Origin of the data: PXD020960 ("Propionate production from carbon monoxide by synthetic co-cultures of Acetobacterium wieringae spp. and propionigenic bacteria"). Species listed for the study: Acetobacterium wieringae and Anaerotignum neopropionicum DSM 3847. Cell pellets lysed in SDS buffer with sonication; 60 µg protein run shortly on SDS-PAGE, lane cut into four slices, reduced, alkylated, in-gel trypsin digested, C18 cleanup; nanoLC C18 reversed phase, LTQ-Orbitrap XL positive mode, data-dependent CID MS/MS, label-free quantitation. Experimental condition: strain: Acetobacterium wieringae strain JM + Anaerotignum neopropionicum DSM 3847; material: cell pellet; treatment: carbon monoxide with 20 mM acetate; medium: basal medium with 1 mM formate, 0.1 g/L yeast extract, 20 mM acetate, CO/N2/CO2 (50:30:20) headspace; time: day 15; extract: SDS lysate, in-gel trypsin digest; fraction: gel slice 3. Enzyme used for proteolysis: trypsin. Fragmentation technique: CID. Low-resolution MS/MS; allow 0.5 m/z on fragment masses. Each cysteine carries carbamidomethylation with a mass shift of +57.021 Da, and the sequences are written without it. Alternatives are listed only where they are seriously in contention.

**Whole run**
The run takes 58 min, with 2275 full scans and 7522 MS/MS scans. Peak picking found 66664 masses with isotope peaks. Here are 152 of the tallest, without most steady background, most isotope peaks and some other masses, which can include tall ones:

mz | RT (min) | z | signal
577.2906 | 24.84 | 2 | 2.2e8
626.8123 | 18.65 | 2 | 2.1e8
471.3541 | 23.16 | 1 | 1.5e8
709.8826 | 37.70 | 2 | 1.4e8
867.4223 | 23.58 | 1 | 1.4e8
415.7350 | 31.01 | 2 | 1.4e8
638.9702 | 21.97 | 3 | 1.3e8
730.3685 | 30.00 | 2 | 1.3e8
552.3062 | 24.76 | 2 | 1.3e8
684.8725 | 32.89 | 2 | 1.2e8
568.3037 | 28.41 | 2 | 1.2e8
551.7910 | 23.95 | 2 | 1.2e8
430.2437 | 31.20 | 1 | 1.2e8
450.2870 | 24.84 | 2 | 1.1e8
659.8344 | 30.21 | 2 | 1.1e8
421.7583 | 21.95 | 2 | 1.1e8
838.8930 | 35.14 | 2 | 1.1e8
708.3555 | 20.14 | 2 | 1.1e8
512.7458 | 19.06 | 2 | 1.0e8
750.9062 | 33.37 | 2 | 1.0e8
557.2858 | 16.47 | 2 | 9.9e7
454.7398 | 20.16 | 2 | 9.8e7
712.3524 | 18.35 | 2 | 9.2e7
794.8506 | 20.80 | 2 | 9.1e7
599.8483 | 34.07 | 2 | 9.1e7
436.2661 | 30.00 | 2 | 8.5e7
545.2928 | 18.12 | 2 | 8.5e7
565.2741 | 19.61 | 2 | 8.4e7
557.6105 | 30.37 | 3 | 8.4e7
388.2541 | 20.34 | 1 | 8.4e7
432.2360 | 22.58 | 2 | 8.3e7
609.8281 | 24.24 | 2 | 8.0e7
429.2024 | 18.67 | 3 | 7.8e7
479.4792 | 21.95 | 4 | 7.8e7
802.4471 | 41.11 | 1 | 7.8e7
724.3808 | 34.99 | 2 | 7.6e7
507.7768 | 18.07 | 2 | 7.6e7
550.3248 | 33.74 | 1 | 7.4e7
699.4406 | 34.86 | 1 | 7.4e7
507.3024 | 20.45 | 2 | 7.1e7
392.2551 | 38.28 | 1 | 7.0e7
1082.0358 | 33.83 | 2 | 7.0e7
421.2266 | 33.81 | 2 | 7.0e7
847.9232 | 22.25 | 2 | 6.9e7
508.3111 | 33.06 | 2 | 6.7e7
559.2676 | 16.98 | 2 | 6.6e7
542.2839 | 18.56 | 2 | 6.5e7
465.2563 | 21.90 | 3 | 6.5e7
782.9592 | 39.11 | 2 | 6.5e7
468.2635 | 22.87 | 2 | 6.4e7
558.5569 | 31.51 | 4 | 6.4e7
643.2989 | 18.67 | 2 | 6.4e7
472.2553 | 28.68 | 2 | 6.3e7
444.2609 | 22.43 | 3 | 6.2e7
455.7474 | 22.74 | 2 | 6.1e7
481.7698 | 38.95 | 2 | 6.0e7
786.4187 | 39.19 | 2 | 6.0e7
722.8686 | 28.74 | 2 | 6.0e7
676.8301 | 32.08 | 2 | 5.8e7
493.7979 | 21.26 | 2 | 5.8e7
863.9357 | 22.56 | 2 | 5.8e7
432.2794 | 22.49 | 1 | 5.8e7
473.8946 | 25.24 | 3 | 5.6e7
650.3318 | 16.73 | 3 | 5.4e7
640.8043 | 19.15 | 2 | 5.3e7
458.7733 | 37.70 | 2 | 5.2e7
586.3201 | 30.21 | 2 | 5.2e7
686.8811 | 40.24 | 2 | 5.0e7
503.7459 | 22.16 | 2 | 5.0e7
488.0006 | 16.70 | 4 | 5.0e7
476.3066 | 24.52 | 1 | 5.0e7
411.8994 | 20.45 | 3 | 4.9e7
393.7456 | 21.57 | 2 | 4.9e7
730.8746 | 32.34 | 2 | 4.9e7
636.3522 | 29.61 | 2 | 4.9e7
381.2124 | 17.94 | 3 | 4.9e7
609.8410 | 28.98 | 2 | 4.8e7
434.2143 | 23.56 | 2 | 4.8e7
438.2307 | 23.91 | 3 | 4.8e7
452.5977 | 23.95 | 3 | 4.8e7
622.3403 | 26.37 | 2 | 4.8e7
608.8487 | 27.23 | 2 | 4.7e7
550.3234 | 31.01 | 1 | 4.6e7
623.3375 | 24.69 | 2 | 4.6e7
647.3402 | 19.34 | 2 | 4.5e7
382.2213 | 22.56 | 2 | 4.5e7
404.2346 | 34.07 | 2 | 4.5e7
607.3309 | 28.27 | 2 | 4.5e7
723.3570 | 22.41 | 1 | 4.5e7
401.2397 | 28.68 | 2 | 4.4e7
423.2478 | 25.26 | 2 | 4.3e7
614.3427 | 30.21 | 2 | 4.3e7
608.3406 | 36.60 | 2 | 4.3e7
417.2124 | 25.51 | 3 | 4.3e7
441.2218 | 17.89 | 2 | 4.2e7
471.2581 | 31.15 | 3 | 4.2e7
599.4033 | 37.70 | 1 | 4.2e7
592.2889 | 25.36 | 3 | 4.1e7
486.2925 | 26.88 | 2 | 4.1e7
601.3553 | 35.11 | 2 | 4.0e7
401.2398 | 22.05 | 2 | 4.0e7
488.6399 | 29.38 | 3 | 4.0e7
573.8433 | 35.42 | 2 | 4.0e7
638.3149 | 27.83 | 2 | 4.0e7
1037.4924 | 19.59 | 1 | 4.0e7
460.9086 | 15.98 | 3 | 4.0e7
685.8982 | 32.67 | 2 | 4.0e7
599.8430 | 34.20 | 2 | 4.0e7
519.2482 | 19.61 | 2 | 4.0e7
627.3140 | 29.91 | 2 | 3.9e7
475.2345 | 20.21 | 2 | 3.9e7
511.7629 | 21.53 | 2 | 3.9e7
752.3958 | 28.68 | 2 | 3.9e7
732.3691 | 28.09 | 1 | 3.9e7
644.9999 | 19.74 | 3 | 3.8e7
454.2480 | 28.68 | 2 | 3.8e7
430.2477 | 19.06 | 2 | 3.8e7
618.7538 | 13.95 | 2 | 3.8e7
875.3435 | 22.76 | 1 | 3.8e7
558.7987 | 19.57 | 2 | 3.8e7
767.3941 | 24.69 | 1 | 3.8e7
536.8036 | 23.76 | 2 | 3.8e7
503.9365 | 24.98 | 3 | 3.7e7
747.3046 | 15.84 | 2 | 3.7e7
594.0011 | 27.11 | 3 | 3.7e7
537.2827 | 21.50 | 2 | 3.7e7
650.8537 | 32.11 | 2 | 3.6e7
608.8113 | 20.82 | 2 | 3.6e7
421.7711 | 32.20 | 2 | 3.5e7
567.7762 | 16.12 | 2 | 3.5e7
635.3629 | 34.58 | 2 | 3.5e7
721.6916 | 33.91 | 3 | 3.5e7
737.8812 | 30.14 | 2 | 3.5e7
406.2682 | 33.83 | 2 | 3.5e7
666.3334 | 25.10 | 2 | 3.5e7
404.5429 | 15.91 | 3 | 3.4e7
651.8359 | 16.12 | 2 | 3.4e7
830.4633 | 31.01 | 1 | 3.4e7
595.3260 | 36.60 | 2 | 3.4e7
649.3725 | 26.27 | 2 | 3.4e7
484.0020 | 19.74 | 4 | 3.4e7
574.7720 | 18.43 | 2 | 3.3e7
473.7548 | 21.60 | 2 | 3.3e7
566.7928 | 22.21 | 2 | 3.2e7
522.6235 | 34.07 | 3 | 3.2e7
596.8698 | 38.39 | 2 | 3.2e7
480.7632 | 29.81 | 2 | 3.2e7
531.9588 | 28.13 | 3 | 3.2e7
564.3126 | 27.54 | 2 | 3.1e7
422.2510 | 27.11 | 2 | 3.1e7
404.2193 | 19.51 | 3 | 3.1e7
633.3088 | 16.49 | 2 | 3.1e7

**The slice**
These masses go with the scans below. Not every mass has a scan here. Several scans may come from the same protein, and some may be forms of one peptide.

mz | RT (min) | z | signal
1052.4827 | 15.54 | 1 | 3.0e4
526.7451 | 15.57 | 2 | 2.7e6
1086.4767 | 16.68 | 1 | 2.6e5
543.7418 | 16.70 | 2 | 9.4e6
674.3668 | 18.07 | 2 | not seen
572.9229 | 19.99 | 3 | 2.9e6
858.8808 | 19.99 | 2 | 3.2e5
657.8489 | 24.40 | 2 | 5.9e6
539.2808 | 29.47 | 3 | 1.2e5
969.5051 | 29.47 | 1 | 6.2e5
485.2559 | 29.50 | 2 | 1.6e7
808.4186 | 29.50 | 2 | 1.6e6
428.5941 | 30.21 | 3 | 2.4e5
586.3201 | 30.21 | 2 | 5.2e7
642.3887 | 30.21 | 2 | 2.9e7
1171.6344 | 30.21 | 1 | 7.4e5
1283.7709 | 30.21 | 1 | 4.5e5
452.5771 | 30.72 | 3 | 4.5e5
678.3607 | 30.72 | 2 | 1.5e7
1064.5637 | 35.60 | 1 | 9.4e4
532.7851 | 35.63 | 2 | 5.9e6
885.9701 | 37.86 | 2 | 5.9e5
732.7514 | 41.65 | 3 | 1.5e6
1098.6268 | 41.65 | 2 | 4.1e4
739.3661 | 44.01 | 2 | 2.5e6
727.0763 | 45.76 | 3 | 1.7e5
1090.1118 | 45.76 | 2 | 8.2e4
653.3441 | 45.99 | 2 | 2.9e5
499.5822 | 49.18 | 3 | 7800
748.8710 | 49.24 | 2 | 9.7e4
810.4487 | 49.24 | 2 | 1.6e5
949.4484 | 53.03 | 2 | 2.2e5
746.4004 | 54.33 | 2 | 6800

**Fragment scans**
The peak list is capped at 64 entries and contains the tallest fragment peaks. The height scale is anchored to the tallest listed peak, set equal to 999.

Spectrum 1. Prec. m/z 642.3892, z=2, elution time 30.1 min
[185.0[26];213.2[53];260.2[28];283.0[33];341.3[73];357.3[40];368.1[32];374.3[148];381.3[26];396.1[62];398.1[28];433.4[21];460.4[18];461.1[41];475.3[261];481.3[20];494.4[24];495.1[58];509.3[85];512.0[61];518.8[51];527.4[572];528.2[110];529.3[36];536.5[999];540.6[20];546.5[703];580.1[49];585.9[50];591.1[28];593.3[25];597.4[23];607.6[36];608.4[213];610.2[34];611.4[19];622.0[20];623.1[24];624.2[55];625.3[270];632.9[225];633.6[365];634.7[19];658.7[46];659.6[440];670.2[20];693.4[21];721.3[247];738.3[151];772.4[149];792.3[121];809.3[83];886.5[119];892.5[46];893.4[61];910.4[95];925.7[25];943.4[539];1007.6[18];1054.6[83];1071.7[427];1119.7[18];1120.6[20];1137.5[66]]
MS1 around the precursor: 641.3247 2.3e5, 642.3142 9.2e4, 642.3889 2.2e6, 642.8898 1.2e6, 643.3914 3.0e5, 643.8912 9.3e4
Peak assignments:
185.0 a2
213.2 b2
260.2 y2
341.3 b3
357.3 y3-NH3
374.3 y3
381.3 b4-NH3
398.1 b4
475.3 y4
494.4 b5-H2O
495.1 b5-NH3
527.4 y10-H2O^2+
536.5 y10^2+
546.5 y5
585.9 y11^2+
597.4 a6
608.4 b6-NH3
625.3 b6
633.6 prec-H2O^2+
659.6 y6
721.3 b7-NH3
738.3 b7
772.4 y7
792.3 b8-NH3
809.3 b8
886.5 y8
892.5 b9-H2O
893.4 b9-NH3
910.4 b9
943.4 y9
1054.6 y10-NH3
1071.7 y10
1119.7 b11-H2O
1120.6 b11-NH3
1137.5 b11
Interpretation: LVQGNLIATNLK - very high

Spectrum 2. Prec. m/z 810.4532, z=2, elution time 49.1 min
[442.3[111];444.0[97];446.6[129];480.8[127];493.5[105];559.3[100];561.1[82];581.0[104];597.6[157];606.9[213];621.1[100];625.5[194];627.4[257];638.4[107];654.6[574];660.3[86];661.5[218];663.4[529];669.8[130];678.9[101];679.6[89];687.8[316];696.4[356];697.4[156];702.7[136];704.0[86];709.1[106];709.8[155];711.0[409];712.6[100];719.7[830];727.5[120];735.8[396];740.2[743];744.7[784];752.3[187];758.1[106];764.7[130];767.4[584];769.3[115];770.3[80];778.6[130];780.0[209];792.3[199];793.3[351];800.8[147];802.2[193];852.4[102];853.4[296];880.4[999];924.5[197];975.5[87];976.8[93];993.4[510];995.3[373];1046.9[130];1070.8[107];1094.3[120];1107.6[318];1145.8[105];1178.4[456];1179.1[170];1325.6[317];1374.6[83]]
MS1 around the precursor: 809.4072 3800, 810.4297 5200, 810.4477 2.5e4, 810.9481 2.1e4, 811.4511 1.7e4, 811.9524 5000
Peak assignments:
442.3 y3
625.5 b7
627.4 y5
663.4 b14^2+
696.4 b8
697.4 b8 13C
740.2 y6
767.4 b9
853.4 y7
880.4 b10
924.5 y8
975.5 b11-H2O
993.4 b11
995.3 y9
1094.3 y10
1107.6 b12
1325.6 b14
Interpretation: KGGSPVVAAILNAM[+15.9949]LY - high

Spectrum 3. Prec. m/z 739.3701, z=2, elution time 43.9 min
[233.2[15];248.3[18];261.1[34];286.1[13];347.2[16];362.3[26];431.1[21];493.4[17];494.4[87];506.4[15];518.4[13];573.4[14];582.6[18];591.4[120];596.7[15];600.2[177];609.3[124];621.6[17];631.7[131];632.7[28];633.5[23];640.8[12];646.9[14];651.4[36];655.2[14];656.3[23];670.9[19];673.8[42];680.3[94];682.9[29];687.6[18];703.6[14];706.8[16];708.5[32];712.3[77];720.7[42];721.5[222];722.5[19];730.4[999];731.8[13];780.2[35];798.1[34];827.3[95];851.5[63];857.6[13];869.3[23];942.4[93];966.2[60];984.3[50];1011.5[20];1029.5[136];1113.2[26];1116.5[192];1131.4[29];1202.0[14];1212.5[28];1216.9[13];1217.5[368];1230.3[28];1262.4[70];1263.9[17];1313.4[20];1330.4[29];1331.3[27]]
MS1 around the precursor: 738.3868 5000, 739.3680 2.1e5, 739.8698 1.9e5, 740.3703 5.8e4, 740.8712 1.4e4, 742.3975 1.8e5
Peak assignments: no assignments
Interpretation: not identified

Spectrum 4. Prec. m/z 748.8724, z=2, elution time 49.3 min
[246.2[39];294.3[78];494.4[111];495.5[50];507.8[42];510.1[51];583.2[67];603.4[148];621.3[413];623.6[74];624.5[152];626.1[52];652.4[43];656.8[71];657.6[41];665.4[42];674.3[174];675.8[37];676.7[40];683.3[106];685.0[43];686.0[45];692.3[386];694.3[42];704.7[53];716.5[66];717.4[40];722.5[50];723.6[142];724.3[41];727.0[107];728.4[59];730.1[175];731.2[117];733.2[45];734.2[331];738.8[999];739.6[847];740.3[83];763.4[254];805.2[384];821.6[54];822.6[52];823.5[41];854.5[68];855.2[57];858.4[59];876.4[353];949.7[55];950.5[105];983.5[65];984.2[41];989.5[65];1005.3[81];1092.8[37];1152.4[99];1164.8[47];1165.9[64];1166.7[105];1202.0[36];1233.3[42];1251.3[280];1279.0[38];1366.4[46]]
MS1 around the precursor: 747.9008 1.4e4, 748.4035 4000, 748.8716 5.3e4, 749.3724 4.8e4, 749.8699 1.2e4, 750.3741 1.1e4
Peak assignments:
246.2 y2
603.4 b6-H2O or y5-H2O
621.3 y5 or b6
674.3 b7-H2O
692.3 b7
734.2 y6
763.4 b8
805.2 y7
876.4 y8
989.5 y9
1005.3 b10
1152.4 b11
1251.3 b12
Interpretation: GYDTALAAIEM[+15.9949]VNL - very high

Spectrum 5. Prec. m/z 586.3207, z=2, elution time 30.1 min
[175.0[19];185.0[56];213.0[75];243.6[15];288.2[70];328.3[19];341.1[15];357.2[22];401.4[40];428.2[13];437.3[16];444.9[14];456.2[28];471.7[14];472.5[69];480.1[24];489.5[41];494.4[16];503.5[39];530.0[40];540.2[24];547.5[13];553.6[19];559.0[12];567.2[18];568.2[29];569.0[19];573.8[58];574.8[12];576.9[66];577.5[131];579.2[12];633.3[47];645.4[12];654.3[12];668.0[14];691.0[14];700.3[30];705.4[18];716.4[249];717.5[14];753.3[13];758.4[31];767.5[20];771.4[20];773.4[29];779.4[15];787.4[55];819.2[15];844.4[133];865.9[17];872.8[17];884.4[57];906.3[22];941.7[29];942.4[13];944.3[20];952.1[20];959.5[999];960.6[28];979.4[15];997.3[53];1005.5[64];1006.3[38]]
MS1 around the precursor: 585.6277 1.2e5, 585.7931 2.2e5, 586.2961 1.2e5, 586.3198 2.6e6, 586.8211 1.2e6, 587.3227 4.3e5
Peak assignments:
185.0 a2
213.0 b2
288.2 y2
357.2 a4
401.4 y3
456.2 b5
530.0 y10^2+
577.5 prec-H2O^2+
700.3 b7
716.4 y6
717.5 y6 13C
771.4 b8
787.4 y7
844.4 y8
884.4 b9
959.5 y9
960.6 y9 13C
997.3 b10
Interpretation: LVDGAEDALLR - very high

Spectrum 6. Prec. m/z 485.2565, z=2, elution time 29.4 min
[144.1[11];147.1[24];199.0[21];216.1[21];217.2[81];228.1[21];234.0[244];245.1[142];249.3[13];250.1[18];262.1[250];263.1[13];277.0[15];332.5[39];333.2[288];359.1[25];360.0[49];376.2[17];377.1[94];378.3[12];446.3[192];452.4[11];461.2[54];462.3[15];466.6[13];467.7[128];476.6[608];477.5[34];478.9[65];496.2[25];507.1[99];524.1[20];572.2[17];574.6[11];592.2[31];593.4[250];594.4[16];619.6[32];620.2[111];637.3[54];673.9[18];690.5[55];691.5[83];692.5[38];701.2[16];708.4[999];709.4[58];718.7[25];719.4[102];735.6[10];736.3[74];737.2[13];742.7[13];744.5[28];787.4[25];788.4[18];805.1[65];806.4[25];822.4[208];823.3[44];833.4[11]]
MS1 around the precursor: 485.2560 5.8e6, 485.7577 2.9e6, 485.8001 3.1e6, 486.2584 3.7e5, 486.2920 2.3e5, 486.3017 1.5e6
Peak assignments:
147.1 y1
216.1 y2-H2O
234.0 y2 or a2
245.1 b2-NH3
262.1 b2
333.2 y3
359.1 b3-H2O
360.0 b3-NH3
377.1 b3
446.3 y4
476.6 prec-H2O^2+
496.2 a4
507.1 b4-NH3
593.4 y5
594.4 y5 13C
620.2 b5-NH3
637.3 b5
690.5 y6-H2O
708.4 y6
709.4 y6 13C
719.4 b6-NH3
736.3 b6
737.2 b6 13C
806.4 b7-NH3
822.4 y7
Interpretation: FNDFIVSK - very high

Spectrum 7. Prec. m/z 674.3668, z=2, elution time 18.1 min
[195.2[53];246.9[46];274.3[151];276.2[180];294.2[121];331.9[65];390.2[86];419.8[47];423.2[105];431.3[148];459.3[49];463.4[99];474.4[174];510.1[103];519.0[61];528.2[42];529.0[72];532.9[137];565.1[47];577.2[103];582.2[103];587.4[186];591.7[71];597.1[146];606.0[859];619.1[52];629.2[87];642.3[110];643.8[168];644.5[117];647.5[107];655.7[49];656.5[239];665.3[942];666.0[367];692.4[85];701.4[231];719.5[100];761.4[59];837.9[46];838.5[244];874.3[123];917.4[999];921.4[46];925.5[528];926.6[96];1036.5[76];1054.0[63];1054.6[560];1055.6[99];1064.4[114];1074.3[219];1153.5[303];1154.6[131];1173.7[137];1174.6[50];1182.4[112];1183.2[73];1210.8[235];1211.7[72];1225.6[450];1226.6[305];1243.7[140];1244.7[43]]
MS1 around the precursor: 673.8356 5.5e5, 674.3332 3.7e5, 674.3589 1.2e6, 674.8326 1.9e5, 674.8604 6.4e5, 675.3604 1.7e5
Peak assignments:
195.2 b2
274.3 y2
276.2 b3-H2O
294.2 b3
419.8 y7^2+
423.2 b4
463.4 y8^2+
474.4 y4
587.4 y5
606.0 y11^2+
665.3 prec-H2O^2+
701.4 y6
761.4 b7
838.5 y7
874.3 b8
925.5 y8
926.6 y8 13C
1036.5 y9-H2O
1054.6 y9
1055.6 y9 13C
1153.5 y10
1154.6 y10 13C
1173.7 b11
1174.6 b11 13C
1210.8 y11
1211.7 y11 13C
Interpretation: HGVESHNISLVR - high

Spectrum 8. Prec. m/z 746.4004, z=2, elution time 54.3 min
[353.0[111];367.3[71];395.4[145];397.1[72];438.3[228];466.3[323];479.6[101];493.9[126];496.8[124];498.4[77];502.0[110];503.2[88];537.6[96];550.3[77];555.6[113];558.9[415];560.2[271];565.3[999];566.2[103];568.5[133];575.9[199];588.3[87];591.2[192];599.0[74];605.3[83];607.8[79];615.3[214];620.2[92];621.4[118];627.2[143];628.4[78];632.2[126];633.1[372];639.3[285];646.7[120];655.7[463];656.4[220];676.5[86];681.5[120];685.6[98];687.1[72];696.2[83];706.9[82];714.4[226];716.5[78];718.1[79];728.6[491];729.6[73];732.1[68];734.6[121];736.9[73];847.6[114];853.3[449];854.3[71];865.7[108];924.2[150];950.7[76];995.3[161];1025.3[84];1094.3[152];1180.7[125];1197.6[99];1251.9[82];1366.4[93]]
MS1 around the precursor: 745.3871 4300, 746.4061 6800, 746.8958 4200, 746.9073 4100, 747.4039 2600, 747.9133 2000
Against scan 2, the neutral mass is about 128.11 Da lighter. The peaks in common include that scan's y5, y7, y8, y9 and y10. Moved by the same mass: scan 2's b9 to 639.3 (b8 here), b14 to 1197.6 (b13 here).
Peak assignments:
496.8 b6
550.3 b7-H2O
627.2 y5
639.3 b8
853.3 y7
854.3 y7 13C
924.2 y8
995.3 y9
1094.3 y10
1197.6 b13
Interpretation: GGSPVVAAILNAM[+15.9949]LY - high

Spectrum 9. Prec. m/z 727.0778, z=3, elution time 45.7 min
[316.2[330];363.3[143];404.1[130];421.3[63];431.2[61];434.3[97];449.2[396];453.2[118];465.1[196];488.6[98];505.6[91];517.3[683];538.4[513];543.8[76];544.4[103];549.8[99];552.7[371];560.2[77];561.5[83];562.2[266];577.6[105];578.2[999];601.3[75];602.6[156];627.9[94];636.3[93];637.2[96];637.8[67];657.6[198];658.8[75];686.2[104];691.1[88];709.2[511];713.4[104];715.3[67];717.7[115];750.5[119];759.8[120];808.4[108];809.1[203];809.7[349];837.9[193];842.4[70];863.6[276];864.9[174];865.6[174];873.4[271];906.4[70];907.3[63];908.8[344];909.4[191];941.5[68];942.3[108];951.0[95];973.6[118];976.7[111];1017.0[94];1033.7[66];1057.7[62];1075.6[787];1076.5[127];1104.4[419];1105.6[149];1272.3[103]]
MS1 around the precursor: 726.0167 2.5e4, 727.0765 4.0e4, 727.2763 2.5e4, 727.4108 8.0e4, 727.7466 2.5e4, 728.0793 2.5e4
Peak assignments:
363.3 y3
434.3 y4
517.3 b11^2+
538.4 y11^2+
543.8 b12-H2O^2+
552.7 b12^2+
562.2 y6
601.3 b13^2+
602.6 y13^2+
637.2 b7
715.3 y15^2+
750.5 b8
808.4 y8
809.7 b17^2+
837.9 b18^2+
863.6 b9
908.8 b20^2+
973.6 b21^2+
976.7 b10
1017.0 b22^2+
1033.7 b11
1057.7 y11-H2O
1075.6 y11
1076.5 y11 13C
Interpretation: [-17.0265]-QGTAKPALIIGAPIGFVGAAESK - very high

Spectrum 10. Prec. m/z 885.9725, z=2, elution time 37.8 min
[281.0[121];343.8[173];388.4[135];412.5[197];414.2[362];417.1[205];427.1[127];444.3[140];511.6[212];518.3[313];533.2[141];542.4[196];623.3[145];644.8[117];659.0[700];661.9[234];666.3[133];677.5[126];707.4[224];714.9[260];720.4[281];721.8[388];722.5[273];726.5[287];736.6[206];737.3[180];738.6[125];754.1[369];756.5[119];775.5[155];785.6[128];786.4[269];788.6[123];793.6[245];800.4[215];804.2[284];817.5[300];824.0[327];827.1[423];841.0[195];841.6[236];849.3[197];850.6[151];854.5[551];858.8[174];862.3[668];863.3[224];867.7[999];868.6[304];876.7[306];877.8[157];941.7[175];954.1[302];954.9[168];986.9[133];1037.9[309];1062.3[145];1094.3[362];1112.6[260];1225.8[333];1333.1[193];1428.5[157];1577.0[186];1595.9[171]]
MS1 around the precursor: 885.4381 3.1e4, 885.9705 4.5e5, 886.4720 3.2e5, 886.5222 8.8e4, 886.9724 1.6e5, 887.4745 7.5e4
Peak assignments:
518.3 a5
659.0 b6 or y6
817.5 b8
876.7 prec-H2O^2+
1112.6 y11 or b11
1225.8 y12
Interpretation: DGEMIIGTPVVENAVVK - low

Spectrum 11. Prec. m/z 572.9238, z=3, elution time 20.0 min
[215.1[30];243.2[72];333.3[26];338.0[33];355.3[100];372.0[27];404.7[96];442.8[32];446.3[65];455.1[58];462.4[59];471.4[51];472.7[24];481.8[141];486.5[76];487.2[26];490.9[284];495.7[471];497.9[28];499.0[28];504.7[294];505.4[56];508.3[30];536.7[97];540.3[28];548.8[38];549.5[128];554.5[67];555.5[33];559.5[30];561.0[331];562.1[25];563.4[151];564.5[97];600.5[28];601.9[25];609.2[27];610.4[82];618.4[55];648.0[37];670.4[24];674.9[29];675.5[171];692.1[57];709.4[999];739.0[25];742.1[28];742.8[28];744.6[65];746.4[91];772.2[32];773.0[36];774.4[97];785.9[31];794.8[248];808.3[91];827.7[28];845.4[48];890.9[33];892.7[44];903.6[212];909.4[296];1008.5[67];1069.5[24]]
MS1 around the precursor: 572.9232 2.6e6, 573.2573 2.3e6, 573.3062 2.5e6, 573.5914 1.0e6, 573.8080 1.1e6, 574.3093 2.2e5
Peak assignments:
333.3 y3
355.3 y6^2+
404.7 y7^2+
462.4 y4
486.5 y8^2+
495.7 b9-H2O^2+
504.7 b9^2+
549.5 y5
709.4 y6
744.6 y12^2+
746.4 b7
794.8 y13^2+
808.3 y7
909.4 b8
1008.5 b9
1069.5 y9-NH3
Interpretation: GATTHYDYVCSEVSK - very high

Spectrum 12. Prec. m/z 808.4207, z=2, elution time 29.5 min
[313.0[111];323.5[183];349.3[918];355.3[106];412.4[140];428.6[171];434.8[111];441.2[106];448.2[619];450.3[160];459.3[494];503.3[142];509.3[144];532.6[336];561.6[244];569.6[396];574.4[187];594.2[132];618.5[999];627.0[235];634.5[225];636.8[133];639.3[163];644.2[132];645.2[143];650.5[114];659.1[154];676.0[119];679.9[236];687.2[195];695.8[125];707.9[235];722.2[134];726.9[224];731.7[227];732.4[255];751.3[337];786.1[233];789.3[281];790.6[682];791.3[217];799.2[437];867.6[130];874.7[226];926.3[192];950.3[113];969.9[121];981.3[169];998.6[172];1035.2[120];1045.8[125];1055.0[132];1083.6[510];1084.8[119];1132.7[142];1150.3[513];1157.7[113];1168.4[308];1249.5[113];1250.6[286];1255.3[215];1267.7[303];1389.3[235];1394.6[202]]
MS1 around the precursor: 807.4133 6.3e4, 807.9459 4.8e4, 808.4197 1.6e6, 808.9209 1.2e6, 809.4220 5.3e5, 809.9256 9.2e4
Peak assignments:
349.3 y3
448.2 y4
561.6 y5
618.5 y6
731.7 y7
799.2 prec-H2O^2+
867.6 b8-H2O
998.6 b9
1045.8 y10
1250.6 b12-NH3
1267.7 b12
Interpretation: LIDDNGEQLGIVSSR - very high

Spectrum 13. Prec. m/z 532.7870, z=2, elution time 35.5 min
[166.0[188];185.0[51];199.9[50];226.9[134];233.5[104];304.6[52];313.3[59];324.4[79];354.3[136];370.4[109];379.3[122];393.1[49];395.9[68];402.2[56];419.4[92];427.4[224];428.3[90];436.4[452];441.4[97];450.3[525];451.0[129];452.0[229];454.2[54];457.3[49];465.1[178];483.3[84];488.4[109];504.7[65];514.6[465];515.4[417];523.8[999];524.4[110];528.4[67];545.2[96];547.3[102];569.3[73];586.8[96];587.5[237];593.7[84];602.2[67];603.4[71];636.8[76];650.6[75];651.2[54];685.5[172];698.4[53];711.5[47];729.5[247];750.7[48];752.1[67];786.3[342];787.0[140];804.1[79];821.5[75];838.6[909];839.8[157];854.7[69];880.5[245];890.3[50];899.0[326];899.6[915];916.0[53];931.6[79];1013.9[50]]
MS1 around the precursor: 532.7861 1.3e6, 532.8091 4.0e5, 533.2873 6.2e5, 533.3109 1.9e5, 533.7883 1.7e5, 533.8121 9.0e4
Peak assignments:
166.0 y1
185.0 b2
313.3 b3
450.3 b9^2+
488.4 y9-H2O^2+
523.8 prec-H2O^2+
602.2 a6
711.5 b7-H2O
729.5 b7
786.3 b8
880.5 y8
899.6 b9
Interpretation: ALKDDSVGIF - very high

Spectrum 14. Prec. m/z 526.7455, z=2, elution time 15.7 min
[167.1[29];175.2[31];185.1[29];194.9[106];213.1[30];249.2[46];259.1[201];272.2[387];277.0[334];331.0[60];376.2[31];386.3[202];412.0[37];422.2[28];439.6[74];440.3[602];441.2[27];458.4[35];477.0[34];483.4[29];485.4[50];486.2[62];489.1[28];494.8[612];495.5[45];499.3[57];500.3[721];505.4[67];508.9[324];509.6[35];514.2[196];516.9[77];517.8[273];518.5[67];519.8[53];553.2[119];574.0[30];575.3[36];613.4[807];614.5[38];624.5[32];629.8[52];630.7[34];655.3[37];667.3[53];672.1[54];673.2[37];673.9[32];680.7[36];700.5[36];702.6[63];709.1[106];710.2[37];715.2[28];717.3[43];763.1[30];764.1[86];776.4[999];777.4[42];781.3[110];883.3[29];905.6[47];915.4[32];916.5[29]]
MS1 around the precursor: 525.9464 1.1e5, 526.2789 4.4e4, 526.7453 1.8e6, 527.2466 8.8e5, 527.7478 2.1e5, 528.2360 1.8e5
Peak assignments:
175.2 y1
249.2 a2
259.1 b2-H2O
272.2 y2
277.0 b2
386.3 y3
422.2 b3-H2O
440.3 b3
441.2 b3 13C
500.3 y4
517.8 prec-H2O^2+
553.2 b4
613.4 y5
614.5 y5 13C
667.3 b5
764.1 b6-NH3
776.4 y6
777.4 y6 13C
781.3 b6
905.6 y7
Interpretation: M[+15.9949]EYINNPR - very high

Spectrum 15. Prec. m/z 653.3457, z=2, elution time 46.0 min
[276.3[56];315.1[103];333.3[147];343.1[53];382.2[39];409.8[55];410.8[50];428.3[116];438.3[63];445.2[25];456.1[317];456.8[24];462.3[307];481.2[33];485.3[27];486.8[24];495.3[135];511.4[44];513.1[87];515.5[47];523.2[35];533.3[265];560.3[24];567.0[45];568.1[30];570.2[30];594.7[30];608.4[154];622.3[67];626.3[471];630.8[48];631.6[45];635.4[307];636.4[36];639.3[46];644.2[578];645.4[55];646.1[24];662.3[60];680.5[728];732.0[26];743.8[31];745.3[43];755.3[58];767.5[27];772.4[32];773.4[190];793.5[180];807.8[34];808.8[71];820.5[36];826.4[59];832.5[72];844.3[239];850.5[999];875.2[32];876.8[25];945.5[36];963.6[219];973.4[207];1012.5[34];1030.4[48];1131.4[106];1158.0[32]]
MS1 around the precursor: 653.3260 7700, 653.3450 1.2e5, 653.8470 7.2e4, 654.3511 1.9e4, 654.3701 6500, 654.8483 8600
Peak assignments:
276.3 y2
315.1 a4 or y3-H2O
333.3 y3
343.1 b4
428.3 a5
438.3 b5-H2O
445.2 y4-NH3
456.1 b5
462.3 y4
485.3 a6
495.3 b6-H2O
513.1 b6
533.3 y5
608.4 b7-H2O
626.3 b7
644.2 prec-H2O^2+
662.3 y6-H2O
680.5 y6
755.3 b8-H2O
773.4 b8
793.5 y7
826.4 b9-H2O
832.5 y8-H2O
844.3 b9
850.5 y8
963.6 y9
973.4 b10
1012.5 b11-H2O
1030.4 b11
1131.4 b12
Interpretation: GGDLLGIFAEGTR - very high

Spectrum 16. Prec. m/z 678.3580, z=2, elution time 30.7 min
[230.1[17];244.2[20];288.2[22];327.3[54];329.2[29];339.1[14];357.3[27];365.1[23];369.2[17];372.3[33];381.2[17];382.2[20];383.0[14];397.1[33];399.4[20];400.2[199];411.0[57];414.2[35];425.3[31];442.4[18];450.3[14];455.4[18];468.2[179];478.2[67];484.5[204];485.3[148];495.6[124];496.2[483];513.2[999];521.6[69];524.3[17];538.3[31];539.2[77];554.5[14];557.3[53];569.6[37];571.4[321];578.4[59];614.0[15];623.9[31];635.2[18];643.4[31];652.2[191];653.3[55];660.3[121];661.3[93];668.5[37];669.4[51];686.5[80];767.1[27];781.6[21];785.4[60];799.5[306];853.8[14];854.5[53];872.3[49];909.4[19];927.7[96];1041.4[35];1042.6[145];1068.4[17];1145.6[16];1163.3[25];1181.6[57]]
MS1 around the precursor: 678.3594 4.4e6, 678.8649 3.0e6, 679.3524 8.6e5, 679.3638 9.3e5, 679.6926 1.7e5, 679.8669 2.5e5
Peak assignments:
288.2 y2
400.2 y7^2+
484.5 y4
557.3 b5
571.4 y5
578.4 y10^2+
652.2 b6-H2O
653.3 b6-H2O 13C
668.5 y6-H2O
686.5 y6
781.6 y7-H2O
785.4 b7
799.5 y7
854.5 b8-H2O
927.7 y8
1042.6 y9
1181.6 b11
Interpretation: EALDQIDSPVIR - high

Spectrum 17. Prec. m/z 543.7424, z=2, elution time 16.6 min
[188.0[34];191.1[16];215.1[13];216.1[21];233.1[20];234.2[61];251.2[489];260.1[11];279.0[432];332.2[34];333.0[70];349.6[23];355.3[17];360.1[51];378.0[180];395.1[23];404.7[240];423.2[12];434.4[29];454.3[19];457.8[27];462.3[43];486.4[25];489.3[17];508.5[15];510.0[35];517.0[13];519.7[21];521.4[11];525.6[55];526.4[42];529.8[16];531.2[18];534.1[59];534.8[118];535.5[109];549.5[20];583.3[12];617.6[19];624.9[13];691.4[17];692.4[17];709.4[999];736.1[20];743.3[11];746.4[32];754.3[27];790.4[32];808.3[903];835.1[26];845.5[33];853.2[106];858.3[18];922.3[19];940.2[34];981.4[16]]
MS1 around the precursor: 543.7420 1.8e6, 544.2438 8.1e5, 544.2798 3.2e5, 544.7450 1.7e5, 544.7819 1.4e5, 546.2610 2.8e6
Against scan 11, the neutral mass is about 630.28 Da lighter. The peaks in common include scan 11's y3, y4, y6, y7, y7^2+ and y8^2+. Moved by the same mass: that scan's b8 to 279.0 (b2 here), b9 to 378.0 (b3 here).
Peak assignments:
216.1 y2-H2O
234.2 y2
251.2 a2
279.0 b2
333.0 y3
360.1 b3-H2O
378.0 b3
404.7 y7^2+
462.3 y4
486.4 y8^2+
534.8 prec-H2O^2+
535.5 prec-NH3^2+
709.4 y6
736.1 b6-H2O
754.3 b6
790.4 y7-H2O
808.3 y7
835.1 b7-H2O
853.2 b7
940.2 b8
Interpretation: DYVCSEVSK - very high

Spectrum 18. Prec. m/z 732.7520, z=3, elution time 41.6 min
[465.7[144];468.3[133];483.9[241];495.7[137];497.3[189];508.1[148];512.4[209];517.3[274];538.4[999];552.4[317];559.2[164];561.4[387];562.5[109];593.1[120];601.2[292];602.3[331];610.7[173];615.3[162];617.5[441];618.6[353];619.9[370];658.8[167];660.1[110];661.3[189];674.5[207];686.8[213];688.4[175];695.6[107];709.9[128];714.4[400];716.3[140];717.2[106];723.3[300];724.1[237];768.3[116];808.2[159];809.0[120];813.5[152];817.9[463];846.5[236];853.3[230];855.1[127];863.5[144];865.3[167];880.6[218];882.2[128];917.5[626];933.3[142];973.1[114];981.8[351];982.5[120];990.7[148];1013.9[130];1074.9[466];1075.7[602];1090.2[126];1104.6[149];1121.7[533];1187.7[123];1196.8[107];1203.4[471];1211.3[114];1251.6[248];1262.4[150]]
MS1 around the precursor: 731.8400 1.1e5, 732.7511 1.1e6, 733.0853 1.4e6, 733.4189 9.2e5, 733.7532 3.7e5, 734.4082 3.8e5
Relative to scan 9, this peptide measures about 17.02 Da heavier. The peaks in common include scan 9's y11, y11^2+ and y13^2+. Shifted by that mass, divided by the ion's charge: scan 9's b9 to 880.6, b12^2+ to 561.4, b17^2+ to 817.9, b18^2+ to 846.5, b20^2+ to 917.5.
Peak assignments:
468.3 b5-H2O
538.4 y11^2+
552.4 b12-H2O^2+
561.4 b12^2+
602.3 y13^2+
658.8 y14^2+
661.3 y7
768.3 b16^2+
817.9 b17^2+
846.5 b18^2+
863.5 b9-NH3
865.3 y9
880.6 b9
882.2 b19^2+
917.5 b20^2+
1075.7 y11
1121.7 b12
Interpretation: QGTAKPALIIGAPIGFVGAAESK - very high

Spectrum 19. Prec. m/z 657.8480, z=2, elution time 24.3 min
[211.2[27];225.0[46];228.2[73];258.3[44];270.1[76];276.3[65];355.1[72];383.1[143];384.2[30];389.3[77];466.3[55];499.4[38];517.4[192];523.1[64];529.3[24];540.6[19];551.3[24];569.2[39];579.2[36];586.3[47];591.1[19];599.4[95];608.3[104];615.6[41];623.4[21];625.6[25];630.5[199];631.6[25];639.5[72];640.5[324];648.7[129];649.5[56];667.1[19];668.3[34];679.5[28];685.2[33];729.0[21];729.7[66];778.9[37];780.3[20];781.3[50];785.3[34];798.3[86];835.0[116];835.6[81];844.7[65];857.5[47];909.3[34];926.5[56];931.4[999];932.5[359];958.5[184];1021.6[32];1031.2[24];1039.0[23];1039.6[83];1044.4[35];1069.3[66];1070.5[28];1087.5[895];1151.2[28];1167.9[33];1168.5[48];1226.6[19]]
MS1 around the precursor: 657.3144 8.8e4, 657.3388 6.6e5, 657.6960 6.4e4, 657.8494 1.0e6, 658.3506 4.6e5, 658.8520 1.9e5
Peak assignments:
211.2 b2-NH3
228.2 b2
276.3 y2
389.3 y3
499.4 y4-H2O
517.4 y4
586.3 b5
599.4 y10-H2O^2+
608.3 y10^2+
630.5 y5
631.6 y5 13C
648.7 prec-H2O^2+
668.3 b6-NH3
781.3 b7-NH3
798.3 b7
844.7 y7
926.5 b8
958.5 y8
1021.6 b9-H2O
1039.6 b9
1087.5 y9
Interpretation: VQENDVIQIEK - very high

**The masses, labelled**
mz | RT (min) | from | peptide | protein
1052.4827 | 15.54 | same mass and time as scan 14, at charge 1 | M[+15.9949]EYINNPR | Precorrin-8X methylmutase (A0ABY6HFL6)
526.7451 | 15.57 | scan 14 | M[+15.9949]EYINNPR | Precorrin-8X methylmutase (A0ABY6HFL6)
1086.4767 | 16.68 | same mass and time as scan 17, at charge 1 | DYVCSEVSK | ribH
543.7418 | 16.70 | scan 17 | DYVCSEVSK | ribH
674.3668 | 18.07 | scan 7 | HGVESHNISLVR | ribH
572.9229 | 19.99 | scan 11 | GATTHYDYVCSEVSK | ribH
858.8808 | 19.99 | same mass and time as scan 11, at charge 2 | GATTHYDYVCSEVSK | ribH
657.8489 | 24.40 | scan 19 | VQENDVIQIEK | rplU
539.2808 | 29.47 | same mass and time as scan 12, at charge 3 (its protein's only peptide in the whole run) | LIDDNGEQLGIVSSR | infC (rests on one peptide)
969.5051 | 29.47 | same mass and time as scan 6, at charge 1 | FNDFIVSK | ribH
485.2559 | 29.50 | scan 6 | FNDFIVSK | ribH
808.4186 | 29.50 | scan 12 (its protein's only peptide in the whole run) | LIDDNGEQLGIVSSR | infC (rests on one peptide)
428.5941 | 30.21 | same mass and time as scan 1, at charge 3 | LVQGNLIATNLK | ribH
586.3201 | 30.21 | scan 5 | LVDGAEDALLR | ribH
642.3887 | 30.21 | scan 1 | LVQGNLIATNLK | ribH
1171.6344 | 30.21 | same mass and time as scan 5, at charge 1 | LVDGAEDALLR | ribH
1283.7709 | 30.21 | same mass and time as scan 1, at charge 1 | LVQGNLIATNLK | ribH
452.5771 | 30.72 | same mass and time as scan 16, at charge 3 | EALDQIDSPVIR | Precorrin-8X methylmutase (A0ABY6HFL6)
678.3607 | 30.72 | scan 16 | EALDQIDSPVIR | Precorrin-8X methylmutase (A0ABY6HFL6)
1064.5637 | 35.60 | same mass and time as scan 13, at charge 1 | ALKDDSVGIF | Precorrin-8X methylmutase (A0ABY6HFL6)
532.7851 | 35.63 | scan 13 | ALKDDSVGIF | Precorrin-8X methylmutase (A0ABY6HFL6)
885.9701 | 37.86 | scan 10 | DGEMIIGTPVVENAVVK (only a guess) | rplU, if the peptide is right
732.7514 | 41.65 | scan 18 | QGTAKPALIIGAPIGFVGAAESK | Precorrin-8X methylmutase (A0ABY6HFL6)
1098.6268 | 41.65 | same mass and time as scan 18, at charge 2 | QGTAKPALIIGAPIGFVGAAESK | Precorrin-8X methylmutase (A0ABY6HFL6)
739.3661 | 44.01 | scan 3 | not assigned | -
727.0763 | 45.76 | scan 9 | [-17.0265]-QGTAKPALIIGAPIGFVGAAESK | Precorrin-8X methylmutase (A0ABY6HFL6)
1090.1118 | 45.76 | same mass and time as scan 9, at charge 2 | [-17.0265]-QGTAKPALIIGAPIGFVGAAESK | Precorrin-8X methylmutase (A0ABY6HFL6)
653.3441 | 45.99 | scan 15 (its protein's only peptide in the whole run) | GGDLLGIFAEGTR | plsC (rests on one peptide)
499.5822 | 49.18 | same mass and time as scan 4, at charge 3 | GYDTALAAIEM[+15.9949]VNL | ribH
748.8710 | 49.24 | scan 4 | GYDTALAAIEM[+15.9949]VNL | ribH
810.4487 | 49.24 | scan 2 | KGGSPVVAAILNAM[+15.9949]LY | Precorrin-8X methylmutase (A0ABY6HFL6)
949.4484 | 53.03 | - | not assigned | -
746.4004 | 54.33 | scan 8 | GGSPVVAAILNAM[+15.9949]LY | Precorrin-8X methylmutase (A0ABY6HFL6)

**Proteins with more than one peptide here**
- Scans 1, 4, 5, 6, 7, 11 and 17: 7 peptides of 6,7-dimethyl-8-ribityllumazine synthase (ribH, A0A136WC17, Anaerotignum neopropionicum). These scans cover residues 3-14, 22-52, 84-98 and 136-149 of its 158 residues.
- Scans 2, 8, 9, 13, 14, 16 and 18: 6 peptides of Precorrin-8X methylmutase (LNN31_02500, A0ABY6HFL6, Acetobacterium wieringae). These scans cover residues 1-8, 122-131, 149-183 and 188-203 of its 209 residues.